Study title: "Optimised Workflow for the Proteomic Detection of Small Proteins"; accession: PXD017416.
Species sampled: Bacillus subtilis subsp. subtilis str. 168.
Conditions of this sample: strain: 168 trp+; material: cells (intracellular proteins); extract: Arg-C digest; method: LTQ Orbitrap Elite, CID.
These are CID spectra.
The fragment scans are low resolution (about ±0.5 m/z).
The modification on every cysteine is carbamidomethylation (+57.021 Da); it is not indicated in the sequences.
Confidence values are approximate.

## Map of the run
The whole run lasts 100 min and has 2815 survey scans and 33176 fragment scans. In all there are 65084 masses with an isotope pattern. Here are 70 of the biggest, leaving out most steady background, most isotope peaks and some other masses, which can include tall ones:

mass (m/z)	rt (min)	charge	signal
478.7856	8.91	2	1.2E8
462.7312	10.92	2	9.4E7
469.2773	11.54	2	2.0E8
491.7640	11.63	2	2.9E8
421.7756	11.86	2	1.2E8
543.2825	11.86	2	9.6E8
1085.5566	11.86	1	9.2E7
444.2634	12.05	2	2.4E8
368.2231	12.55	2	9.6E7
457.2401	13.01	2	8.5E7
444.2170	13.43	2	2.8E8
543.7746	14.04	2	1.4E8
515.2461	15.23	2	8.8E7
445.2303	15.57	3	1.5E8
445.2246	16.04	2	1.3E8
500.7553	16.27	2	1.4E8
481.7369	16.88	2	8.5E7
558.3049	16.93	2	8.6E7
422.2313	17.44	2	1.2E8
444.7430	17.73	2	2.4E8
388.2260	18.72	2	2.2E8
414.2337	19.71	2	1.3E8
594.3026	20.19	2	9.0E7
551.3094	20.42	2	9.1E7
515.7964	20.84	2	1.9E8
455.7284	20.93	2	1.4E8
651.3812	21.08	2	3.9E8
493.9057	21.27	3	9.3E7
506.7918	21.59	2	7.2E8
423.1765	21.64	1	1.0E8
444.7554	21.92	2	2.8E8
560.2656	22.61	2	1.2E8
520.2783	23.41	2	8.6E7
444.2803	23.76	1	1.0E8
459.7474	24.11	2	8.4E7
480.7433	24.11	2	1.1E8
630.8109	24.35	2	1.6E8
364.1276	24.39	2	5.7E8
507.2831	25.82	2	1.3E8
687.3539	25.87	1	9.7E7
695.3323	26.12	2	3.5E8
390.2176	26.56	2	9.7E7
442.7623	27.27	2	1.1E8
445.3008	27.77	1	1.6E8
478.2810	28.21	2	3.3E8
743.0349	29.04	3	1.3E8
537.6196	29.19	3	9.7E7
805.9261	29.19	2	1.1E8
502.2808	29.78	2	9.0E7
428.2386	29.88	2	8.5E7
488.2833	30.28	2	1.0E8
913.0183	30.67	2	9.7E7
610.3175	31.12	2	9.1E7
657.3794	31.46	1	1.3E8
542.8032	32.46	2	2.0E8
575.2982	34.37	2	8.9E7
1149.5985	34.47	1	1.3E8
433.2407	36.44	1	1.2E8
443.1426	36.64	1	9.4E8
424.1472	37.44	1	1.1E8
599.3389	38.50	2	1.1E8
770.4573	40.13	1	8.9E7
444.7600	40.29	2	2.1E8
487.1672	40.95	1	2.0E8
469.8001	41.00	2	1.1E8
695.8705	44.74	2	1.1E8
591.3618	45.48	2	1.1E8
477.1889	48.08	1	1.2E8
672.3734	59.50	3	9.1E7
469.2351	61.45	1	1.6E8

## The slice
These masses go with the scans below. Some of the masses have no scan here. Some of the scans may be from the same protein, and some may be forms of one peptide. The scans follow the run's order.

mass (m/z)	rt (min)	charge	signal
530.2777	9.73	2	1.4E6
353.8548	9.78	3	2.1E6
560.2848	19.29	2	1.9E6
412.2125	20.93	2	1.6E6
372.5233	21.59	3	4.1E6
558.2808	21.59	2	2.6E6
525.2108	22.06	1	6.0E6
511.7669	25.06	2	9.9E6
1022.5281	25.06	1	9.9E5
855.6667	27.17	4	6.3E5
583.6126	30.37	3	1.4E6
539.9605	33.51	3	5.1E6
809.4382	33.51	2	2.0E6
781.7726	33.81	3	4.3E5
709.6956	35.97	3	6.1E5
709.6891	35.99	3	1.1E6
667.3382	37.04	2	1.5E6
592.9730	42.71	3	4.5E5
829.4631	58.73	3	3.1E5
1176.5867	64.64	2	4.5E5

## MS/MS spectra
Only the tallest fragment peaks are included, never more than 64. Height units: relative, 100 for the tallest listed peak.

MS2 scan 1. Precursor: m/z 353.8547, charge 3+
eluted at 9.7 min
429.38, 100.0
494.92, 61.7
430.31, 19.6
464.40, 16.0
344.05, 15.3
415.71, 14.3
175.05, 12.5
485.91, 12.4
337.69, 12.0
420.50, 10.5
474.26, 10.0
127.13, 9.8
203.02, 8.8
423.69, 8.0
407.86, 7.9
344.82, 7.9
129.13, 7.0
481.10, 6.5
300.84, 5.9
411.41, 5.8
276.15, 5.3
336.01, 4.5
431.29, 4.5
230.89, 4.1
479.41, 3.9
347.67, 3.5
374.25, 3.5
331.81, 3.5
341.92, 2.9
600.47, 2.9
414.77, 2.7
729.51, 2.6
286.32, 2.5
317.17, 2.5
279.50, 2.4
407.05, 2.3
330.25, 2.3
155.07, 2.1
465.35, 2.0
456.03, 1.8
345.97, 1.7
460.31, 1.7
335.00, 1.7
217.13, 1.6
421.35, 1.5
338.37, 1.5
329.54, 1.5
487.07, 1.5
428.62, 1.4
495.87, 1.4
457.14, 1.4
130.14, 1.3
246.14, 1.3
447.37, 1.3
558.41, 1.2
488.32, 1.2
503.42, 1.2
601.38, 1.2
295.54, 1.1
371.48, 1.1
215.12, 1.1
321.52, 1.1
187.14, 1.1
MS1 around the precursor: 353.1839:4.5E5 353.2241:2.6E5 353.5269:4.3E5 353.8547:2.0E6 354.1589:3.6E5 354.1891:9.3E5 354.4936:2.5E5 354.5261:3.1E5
Identified fragments:
- 129.13: y1-18
- 175.05: a2
- 203.02: b2
- 230.89: b4^2
- 300.84: y5^2
- 344.05: b6^2
- 374.25: y3
- 407.86: b7^2
- 420.50: y7-18^2
- 429.38: y7^2
- 485.91: y8-18^2
- 494.92: y8^2
- 600.47: y5
- 601.38: y5 isotope
- 729.51: y6
First choice: AMKEPEQVK
Conf.: almost certain
From: Cell wall-associated protease (wprA, P54423)

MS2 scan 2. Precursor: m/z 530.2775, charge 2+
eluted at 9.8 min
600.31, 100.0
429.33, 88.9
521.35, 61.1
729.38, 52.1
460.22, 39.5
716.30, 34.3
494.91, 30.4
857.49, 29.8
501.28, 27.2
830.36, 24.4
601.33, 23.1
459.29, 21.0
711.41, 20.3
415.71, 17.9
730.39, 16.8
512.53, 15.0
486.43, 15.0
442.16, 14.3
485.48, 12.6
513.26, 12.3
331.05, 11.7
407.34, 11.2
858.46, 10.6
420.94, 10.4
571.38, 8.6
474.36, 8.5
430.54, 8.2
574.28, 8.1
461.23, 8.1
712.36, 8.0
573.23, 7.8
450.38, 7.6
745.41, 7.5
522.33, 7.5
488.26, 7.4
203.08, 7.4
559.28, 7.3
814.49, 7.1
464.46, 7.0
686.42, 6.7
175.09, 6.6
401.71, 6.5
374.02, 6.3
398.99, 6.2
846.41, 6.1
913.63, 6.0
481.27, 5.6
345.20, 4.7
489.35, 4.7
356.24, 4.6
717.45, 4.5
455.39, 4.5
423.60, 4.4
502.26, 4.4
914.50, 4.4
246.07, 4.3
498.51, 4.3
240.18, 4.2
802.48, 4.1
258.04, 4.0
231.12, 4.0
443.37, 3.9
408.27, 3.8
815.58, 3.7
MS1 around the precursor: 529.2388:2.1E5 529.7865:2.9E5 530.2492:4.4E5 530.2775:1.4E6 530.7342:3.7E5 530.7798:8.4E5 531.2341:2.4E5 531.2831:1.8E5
The same neutral mass as scan 1, at another charge and at about the same time. Recurring here: scan 1's b2, y5, y6, y7^2 and y8^2.
Identified fragments:
- 175.09: a2
- 203.08: b2
- 246.07: y2
- 331.05: b3
- 429.33: y7^2
- 442.16: b4-18
- 460.22: b4
- 461.23: b4 isotope
- 494.91: y8^2
- 521.35: precursor-18^2
- 600.31: y5
- 601.33: y5 isotope
- 686.42: b6
- 711.41: y6-18
- 729.38: y6
- 730.39: y6 isotope
- 814.49: b7
- 815.58: b7 isotope
- 857.49: y7
- 858.46: y7 isotope
First choice: AMKEPEQVK
Conf.: almost certain
From: Cell wall-associated protease (wprA, P54423)

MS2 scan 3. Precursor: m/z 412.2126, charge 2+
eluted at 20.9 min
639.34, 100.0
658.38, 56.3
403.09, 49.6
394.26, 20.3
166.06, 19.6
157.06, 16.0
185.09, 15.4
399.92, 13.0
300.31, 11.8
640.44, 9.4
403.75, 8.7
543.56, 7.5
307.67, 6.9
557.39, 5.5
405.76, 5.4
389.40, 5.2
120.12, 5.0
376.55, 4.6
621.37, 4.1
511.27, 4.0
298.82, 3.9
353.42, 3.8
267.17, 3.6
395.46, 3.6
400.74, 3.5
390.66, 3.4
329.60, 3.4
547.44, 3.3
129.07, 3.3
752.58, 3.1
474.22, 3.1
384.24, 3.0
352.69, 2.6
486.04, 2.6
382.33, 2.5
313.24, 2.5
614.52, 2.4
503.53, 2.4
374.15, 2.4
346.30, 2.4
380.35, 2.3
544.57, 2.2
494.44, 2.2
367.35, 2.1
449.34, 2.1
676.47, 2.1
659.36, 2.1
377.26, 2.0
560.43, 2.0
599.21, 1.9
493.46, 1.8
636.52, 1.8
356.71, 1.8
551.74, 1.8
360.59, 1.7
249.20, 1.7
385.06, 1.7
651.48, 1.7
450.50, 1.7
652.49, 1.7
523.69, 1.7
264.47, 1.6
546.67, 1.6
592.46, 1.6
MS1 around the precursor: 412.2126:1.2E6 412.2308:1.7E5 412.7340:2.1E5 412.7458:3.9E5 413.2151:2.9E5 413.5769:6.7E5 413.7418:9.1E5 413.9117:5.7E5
Identified fragments:
- 120.12: immonium F
- 157.06: a2
- 166.06: y1
- 185.09: b2
- 267.17: y2
- 313.24: b3
- 403.09: precursor-18^2
- 511.27: y4
- 557.39: b5
- 621.37: y5-18
- 639.34: y5
- 640.44: y5 isotope
- 658.38: b6
- 659.36: b6 isotope
First choice: ALKDETF
Conf.: highly likely
From: Cell wall-associated protease (wprA, P54423)

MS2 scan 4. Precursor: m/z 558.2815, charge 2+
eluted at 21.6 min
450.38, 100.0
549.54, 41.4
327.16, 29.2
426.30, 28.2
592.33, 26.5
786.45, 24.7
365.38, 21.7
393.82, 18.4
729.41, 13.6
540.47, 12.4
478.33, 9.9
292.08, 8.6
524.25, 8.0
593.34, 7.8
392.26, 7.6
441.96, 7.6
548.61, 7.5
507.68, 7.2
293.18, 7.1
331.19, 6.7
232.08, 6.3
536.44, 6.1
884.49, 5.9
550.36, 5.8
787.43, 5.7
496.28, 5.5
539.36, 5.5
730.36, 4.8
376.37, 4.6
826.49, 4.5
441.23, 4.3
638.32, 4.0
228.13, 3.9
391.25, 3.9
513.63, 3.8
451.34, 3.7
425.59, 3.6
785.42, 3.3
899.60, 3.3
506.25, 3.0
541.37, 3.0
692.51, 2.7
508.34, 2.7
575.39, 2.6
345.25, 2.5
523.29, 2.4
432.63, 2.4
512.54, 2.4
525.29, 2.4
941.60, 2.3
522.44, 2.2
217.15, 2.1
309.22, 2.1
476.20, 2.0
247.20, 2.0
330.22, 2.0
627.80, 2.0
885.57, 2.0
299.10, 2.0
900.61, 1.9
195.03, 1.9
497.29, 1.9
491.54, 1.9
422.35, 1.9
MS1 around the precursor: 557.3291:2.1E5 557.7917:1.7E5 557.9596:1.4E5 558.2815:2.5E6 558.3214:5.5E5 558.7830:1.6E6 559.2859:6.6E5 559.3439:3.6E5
Identified fragments:
- 217.15: b2
- 232.08: y2
- 330.22: b3
- 331.19: y3
- 365.38: y6^2
- 393.82: y7^2
- 450.38: y8^2
- 478.33: y4
- 496.28: a5
- 506.25: b5-18
- 524.25: b5
- 525.29: b5 isotope
- 549.54: precursor-18^2
- 575.39: y5-17
- 592.33: y5
- 593.34: y5 isotope
- 638.32: b6
- 729.41: y6
- 730.36: y6 isotope
- 785.42: b7
- 786.45: y7
- 787.43: y7 isotope
- 884.49: b8
- 885.57: b8 isotope
- 941.60: b9
First choice: TDLGHNFVGR
Conf.: almost certain
From: Cell wall-associated protease (wprA, P54423)

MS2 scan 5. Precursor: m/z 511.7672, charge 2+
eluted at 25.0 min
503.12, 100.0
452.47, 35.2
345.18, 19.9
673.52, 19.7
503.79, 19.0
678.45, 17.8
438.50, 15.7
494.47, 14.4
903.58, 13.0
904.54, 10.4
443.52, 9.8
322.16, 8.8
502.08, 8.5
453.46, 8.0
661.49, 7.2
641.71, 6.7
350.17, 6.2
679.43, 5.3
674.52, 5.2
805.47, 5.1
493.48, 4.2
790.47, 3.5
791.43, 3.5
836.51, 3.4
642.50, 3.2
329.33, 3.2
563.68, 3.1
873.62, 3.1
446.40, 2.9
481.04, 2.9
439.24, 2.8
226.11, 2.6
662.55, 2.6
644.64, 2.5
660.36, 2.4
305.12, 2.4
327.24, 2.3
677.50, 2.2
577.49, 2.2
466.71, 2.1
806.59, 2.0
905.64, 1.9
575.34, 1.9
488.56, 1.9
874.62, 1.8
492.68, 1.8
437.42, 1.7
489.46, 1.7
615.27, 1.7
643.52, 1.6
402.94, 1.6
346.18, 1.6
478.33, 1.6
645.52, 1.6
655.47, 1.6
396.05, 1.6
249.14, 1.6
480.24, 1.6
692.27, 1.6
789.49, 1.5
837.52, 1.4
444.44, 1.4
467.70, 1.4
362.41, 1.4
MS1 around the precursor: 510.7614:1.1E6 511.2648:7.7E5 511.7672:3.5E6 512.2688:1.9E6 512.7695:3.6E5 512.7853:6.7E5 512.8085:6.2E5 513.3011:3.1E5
Identified fragments:
- 322.16: a2
- 327.24: y4-18
- 345.18: y4
- 350.17: b2
- 446.40: y5
- 452.47: b8^2
- 503.12: precursor-18^2
- 577.49: b4
- 660.36: b5-18
- 661.49: b5-17
- 662.55: b5-17 isotope
- 673.52: y7
- 674.52: y7 isotope
- 678.45: b5
- 679.43: b5 isotope
- 836.51: y8
- 837.52: y8 isotope
- 903.58: b8
First choice: WYKVTPGAT
Conf.: almost certain
From: Cell wall-associated protease (wprA, P54423)

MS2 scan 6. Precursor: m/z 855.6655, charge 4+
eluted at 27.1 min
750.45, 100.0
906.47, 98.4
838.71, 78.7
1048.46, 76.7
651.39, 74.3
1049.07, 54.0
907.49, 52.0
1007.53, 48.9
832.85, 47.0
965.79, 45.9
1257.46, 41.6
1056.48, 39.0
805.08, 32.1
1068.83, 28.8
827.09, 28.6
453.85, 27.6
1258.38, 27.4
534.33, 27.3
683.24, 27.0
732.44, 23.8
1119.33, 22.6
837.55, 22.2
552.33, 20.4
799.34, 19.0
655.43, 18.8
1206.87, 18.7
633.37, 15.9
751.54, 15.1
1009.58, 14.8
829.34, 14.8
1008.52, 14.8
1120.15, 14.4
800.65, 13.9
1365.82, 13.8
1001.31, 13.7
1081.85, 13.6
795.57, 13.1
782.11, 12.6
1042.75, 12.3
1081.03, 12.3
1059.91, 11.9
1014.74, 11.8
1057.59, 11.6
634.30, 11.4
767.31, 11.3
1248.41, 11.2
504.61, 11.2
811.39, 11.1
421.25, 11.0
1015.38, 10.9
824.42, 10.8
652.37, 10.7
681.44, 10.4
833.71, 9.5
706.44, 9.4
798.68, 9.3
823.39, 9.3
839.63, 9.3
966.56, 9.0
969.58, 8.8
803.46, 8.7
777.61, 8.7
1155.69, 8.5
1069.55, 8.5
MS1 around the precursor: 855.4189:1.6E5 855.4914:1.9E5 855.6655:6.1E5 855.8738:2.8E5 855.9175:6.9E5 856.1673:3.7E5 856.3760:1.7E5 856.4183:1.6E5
Identified fragments:
- 453.85: y7^2
- 534.33: y4-18 or b14^3
- 552.33: y4
- 633.37: b6-18
- 651.39: b6
- 652.37: b6 isotope
- 681.44: y5
- 800.65: b14^2
- 805.08: b21^3
- 811.39: y13^2
- 906.47: y7
- 907.49: y7 isotope
- 1007.53: y8
- 1008.52: y8 isotope
- 1257.46: b22^2
First choice: YLTGTDEHGQKIQQKAEQ(+0.98)ENITPQEYVDR
Conf.: less likely
Other contenders: YLTGTDEHGQKIQQKAEQEN(+0.98)ITPQEYVDR - less likely; YLTGTDEHGQ(+0.98)KIQQKAEQENITPQEYVDR - less likely; YLTGTDEHGQKIQ(+0.98)QKAEQENITPQEYVDR - less likely
From: Methionine--tRNA ligase (metG, P37465), if the peptide is right

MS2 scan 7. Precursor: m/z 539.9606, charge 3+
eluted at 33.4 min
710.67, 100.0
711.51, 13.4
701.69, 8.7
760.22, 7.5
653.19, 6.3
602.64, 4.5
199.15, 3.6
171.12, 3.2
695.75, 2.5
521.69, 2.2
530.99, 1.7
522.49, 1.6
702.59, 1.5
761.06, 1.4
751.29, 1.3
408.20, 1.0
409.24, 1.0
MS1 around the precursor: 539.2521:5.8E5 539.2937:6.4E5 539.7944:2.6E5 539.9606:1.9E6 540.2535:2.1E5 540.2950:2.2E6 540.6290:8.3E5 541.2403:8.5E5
Identified fragments:
- 171.12: a2
- 199.15: b2
- 602.64: y12^2
- 653.19: y13^2
- 701.69: y14-18^2
- 710.67: y14^2
- 760.22: y15^2
First choice: VVDTGVDSTLADLKGK
Conf.: highly likely
From: Cell wall-associated protease (wprA, P54423)

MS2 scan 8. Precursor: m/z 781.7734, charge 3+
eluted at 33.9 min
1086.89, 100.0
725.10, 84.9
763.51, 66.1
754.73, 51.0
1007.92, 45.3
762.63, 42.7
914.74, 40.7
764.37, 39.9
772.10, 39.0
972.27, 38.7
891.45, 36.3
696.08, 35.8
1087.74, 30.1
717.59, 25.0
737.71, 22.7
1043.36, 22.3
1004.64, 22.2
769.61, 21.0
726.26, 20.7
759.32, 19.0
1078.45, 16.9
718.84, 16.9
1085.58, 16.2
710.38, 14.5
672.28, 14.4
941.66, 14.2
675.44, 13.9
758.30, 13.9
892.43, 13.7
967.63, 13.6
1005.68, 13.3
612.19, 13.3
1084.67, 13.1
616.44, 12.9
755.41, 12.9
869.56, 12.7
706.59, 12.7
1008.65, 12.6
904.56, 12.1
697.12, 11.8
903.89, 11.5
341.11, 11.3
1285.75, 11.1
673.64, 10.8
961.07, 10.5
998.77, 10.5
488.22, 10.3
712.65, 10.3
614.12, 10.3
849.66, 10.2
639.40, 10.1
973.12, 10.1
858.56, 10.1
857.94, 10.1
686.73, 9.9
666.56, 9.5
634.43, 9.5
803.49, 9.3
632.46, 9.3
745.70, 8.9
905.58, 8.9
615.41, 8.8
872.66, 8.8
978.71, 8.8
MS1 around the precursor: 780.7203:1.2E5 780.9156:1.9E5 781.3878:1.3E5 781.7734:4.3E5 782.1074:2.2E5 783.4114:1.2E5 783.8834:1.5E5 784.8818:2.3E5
Identified fragments:
- 672.28: y18^3
- 673.64: y12^2
- 675.44: y6
- 696.08: y19^3
- 725.10: y20^3
- 737.71: y13^2
- 762.63: y7
- 857.94: y15^2
- 869.56: b9
- 891.45: y8
- 892.43: y8 isotope
- 914.74: y16^2
- 972.27: y17^2
- 1004.64: y9
- 1005.68: y9 isotope
- 1007.92: y18^2
- 1043.36: y19^2
- 1084.67: b21^2
- 1086.89: y20^2
First choice: AVSAADLQLKVNKLESTQTAVR picked at isotope +1
Conf.: more likely than not
Other contenders: AVSAADIQLKVNKLESTQTAVR picked at isotope +1 - less likely
From: Cell wall-associated protease (wprA, P54423)

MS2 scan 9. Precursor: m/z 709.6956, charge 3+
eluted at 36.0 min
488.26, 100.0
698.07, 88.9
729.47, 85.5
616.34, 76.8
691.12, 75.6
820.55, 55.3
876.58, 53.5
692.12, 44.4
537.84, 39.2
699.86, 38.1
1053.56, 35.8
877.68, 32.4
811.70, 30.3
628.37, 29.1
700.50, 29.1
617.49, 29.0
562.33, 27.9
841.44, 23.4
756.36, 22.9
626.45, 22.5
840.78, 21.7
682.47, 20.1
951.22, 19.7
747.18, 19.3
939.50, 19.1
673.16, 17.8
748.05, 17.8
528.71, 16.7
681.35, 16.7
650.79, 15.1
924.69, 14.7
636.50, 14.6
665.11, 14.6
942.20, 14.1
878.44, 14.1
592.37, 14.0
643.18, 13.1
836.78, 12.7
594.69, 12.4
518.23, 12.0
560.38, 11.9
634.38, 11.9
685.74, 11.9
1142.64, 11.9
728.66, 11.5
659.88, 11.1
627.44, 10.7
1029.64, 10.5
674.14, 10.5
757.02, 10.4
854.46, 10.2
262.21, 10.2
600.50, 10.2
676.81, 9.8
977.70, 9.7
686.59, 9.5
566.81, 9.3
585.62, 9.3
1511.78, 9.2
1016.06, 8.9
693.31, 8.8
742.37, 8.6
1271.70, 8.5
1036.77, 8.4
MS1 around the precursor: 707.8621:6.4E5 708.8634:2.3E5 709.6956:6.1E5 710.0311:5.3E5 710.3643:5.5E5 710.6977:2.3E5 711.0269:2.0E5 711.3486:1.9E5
Identified fragments:
- 262.21: y2
- 488.26: y4
- 518.23: b4 or b8-18^2
- 537.84: y9^2
- 566.81: b9-18^2
- 594.69: y10^2
- 616.34: y5
- 617.49: y5 isotope
- 626.45: b10^2
- 634.38: y15^3
- 681.35: b5
- 691.12: b11-18^2
- 699.86: b11^2
- 729.47: y6
- 756.36: b12^2
- 811.70: b13-18^2
- 820.55: b13^2
- 876.58: y7
- 877.68: y7 isotope
- 924.69: b15-18^2
- 939.50: b7
- 951.22: y15^2
- 1053.56: b8
- 1511.78: b12
First choice: LLKYYEENPTFIQPESR
Conf.: almost certain
From: Methionine--tRNA ligase (metG, P37465)

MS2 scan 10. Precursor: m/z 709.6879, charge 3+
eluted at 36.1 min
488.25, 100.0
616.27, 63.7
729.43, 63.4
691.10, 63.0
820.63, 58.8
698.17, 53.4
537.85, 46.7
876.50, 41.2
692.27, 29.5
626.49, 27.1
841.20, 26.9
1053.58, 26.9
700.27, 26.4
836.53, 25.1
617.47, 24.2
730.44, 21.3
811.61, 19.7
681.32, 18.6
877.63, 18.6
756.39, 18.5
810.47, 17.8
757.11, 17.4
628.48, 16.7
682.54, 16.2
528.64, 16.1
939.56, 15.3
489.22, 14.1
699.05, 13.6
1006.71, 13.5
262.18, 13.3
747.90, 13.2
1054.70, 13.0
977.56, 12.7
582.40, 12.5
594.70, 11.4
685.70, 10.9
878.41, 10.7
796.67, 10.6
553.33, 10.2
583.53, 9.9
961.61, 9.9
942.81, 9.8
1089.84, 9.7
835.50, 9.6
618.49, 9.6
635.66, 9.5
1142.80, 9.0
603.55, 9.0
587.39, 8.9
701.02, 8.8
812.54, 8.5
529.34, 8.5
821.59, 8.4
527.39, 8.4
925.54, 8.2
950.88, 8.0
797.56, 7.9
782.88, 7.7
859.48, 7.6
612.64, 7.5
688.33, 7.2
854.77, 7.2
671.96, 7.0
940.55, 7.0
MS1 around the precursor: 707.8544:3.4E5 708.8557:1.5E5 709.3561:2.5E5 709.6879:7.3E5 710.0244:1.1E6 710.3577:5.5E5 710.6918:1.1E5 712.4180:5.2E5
The same precursor as scan 9 and at about the same time. Shared peaks include that scan's y2, y4, y5, y6, y7, y9^2, y10^2 and y15^2.
Identified fragments:
- 262.18: y2
- 488.25: y4
- 527.39: b8^2
- 537.85: y9^2
- 594.70: y10^2
- 616.27: y5
- 626.49: b10^2
- 671.96: y16^3
- 681.32: b5
- 691.10: b11-18^2
- 729.43: y6
- 730.44: y6 isotope
- 756.39: b12^2
- 810.47: b6
- 811.61: b13-18^2
- 820.63: b13^2
- 859.48: y7-17
- 876.50: y7
- 877.63: y7 isotope
- 939.56: b7
- 940.55: b7 isotope
- 950.88: y15^2
- 977.56: y8
- 1053.58: b8
- 1054.70: b8 isotope
First choice: LLKYYEENPTFIQPESR
Conf.: highly likely
From: Methionine--tRNA ligase (metG, P37465)

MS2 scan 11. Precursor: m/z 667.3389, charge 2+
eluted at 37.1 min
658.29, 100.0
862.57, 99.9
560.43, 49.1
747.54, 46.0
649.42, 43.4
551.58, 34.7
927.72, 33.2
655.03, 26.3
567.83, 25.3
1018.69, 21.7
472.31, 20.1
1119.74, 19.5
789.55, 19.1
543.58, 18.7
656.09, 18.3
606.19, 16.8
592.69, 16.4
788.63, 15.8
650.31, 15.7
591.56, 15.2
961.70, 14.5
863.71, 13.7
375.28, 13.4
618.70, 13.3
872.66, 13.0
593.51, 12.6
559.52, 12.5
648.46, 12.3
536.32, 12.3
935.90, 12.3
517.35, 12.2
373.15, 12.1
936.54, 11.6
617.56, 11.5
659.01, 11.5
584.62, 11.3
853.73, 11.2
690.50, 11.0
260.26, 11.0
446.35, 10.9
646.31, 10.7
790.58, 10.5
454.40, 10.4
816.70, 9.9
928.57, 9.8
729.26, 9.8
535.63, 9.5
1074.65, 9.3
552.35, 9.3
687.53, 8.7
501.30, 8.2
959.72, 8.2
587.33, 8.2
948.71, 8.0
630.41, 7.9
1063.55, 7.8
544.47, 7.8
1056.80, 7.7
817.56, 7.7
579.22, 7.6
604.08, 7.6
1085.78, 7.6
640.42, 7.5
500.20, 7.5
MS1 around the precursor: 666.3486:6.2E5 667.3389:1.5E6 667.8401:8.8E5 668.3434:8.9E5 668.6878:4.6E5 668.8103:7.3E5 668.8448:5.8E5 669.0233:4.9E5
Identified fragments:
- 260.26: y2
- 373.15: b4
- 375.28: y3
- 446.35: y4
- 454.40: b5-18
- 472.31: b5
- 551.58: y11-18^2
- 559.52: y5
- 560.43: y11^2
- 587.33: b6
- 658.29: precursor-18^2
- 747.54: y7
- 862.57: y8
- 863.71: y8 isotope
- 959.72: b10
- 961.70: y9
- 1018.69: y10
- 1074.65: b11
- 1119.74: y11
First choice: VDTGVDSTLADLK
Conf.: almost certain
From: Cell wall-associated protease (wprA, P54423)

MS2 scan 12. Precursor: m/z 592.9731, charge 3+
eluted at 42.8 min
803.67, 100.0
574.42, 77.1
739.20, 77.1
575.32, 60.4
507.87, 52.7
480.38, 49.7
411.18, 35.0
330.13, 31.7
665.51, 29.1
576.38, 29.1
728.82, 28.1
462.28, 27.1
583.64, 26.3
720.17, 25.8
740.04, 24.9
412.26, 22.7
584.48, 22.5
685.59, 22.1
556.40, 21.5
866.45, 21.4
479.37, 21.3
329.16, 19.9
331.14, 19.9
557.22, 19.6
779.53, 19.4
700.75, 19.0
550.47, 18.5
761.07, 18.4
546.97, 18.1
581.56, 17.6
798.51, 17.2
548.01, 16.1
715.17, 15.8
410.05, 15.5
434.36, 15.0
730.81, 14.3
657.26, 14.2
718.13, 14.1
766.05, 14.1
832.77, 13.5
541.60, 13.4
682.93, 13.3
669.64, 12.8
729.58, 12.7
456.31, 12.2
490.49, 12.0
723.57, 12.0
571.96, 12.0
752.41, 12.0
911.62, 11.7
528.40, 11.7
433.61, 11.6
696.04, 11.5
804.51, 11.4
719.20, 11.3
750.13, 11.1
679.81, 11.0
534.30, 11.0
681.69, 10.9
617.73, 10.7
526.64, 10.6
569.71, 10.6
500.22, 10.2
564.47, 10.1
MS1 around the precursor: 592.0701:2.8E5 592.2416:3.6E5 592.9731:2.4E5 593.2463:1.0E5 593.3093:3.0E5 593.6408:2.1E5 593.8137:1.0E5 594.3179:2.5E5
Identified fragments:
- 456.31: b7^2
- 490.49: y8^2
- 500.22: b8^2
- 550.47: y4
- 556.40: b4
- 665.51: y5
- 669.64: b5
- 739.20: y12^2
- 779.53: y6
- 798.51: b6
- 832.77: y13^2
- 866.45: y7
- 911.62: b7
First choice: LWKQLEISNDDFIR
Conf.: highly likely
From: Methionine--tRNA ligase (metG, P37465)

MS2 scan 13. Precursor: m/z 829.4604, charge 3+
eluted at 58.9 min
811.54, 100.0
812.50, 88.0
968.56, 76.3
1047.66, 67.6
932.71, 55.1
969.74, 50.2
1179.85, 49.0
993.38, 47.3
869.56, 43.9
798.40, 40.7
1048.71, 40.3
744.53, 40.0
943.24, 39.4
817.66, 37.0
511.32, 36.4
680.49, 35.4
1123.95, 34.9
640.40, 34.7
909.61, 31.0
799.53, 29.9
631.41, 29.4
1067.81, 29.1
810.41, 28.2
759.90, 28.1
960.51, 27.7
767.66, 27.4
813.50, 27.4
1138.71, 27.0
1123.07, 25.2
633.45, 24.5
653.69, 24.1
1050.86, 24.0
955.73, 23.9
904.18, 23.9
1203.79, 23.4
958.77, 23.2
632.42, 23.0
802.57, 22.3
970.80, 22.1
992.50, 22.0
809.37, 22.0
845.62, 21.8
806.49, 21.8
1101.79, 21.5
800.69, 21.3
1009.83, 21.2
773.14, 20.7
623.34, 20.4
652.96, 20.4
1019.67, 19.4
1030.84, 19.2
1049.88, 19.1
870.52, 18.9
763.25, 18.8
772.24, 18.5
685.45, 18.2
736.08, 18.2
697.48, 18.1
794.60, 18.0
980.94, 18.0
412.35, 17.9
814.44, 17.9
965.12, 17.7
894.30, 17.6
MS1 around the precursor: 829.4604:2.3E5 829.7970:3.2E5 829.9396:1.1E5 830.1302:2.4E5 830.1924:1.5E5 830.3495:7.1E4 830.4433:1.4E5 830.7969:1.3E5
Relative to scan 7, this peptide measures about 868.50 Da heavier. Recurring here: that scan's y13^2 and y15^2. Moved by the same mass: that scan's b2 to 1067.81 (b10 here).
Identified fragments:
- 631.41: y6
- 652.96: y13^2
- 685.45: b6
- 744.53: y7
- 759.90: y15^2
- 798.40: b7
- 809.37: y16^2
- 845.62: y8
- 869.56: b8
- 870.52: b8 isotope
- 932.71: y9
- 968.56: b9
- 969.74: b9 isotope
- 1047.66: y10
- 1048.71: y10 isotope
- 1067.81: b10
- 1123.07: y22^2
- 1179.85: y23^2
- 1203.79: y12
First choice: KLNDTLIAVVDTGVDSTLADLKGK
Conf.: almost certain
From: Cell wall-associated protease (wprA, P54423)

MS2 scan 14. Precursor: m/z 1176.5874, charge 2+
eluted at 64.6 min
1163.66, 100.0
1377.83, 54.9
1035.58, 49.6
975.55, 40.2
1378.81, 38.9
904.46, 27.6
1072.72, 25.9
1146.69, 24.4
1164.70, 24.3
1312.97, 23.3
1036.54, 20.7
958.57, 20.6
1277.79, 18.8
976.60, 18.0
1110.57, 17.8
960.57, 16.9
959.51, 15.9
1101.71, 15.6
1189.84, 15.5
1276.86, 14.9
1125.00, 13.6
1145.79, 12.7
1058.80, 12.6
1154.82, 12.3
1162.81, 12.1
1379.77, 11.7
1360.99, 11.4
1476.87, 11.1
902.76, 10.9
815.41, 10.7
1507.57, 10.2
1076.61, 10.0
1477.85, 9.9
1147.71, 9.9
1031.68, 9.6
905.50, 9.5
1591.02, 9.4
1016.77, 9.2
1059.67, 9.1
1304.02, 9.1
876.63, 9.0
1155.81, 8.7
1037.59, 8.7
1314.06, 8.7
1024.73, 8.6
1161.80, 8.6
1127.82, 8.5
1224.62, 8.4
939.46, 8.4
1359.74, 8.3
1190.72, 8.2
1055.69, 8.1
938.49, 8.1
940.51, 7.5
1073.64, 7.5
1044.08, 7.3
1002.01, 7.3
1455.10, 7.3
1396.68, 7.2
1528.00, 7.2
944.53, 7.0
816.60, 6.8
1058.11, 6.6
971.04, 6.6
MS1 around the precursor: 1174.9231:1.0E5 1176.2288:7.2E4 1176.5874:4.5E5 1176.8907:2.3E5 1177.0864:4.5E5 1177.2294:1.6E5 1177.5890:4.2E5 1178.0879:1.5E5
Identified fragments:
- 876.63: b7
- 938.49: y8
- 958.57: b8-17
- 959.51: b8-17 isotope
- 975.55: b8
- 976.60: b8 isotope
- 1035.58: y9
- 1036.54: y9 isotope
- 1076.61: b9
- 1146.69: y10-17
- 1147.71: y10-17 isotope
- 1163.66: y10
- 1164.70: y10 isotope
- 1189.84: b10
- 1190.72: b10 isotope
- 1276.86: y11
- 1359.74: y12-18
- 1377.83: y12
- 1378.81: y12 isotope
- 1476.87: y13
- 1477.85: y13 isotope
- 1528.00: b13
First choice: NEIYQDLVTLKPLFDDVSEN
Conf.: highly likely
From: Cell wall-associated protease (wprA, P54423)

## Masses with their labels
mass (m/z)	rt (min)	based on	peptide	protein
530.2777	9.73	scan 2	AMKEPEQVK	wprA
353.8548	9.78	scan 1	AMKEPEQVK	wprA
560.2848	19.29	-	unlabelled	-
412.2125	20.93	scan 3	ALKDETF	wprA
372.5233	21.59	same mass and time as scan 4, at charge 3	TDLGHNFVGR	wprA
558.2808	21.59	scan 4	TDLGHNFVGR	wprA
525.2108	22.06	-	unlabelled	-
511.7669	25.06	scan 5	WYKVTPGAT	wprA
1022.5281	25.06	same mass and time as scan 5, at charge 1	WYKVTPGAT	wprA
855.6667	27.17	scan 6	YLTGTDEHGQKIQQKAEQ(+0.98)ENITPQEYVDR (only a guess)	metG, if the peptide is right
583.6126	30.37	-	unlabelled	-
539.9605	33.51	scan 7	VVDTGVDSTLADLKGK	wprA
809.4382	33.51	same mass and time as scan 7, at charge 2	VVDTGVDSTLADLKGK	wprA
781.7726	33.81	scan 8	AVSAADLQLKVNKLESTQTAVR picked at isotope +1 (I or L uncertain)	wprA
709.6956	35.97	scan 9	LLKYYEENPTFIQPESR	metG
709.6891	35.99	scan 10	LLKYYEENPTFIQPESR	metG
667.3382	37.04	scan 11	VDTGVDSTLADLK	wprA
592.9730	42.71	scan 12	LWKQLEISNDDFIR	metG
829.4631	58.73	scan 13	KLNDTLIAVVDTGVDSTLADLKGK	wprA
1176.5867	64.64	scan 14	NEIYQDLVTLKPLFDDVSEN	wprA

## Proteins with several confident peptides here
- Scans 1, 2, 3, 4, 5, 7, 8, 11, 13 and 14: 9 peptides of Cell wall-associated protease (wprA, P54423). These scans cover residues 50-67, 96-102, 232-251, 452-475, 478-487 and 728-749 of its 894 residues.
- Scans 9, 10 and 12: 2 peptides of Methionine--tRNA ligase (metG, P37465). These scans cover residues 84-97 and 184-200 of its 664 residues. Scan 6 may belong here too.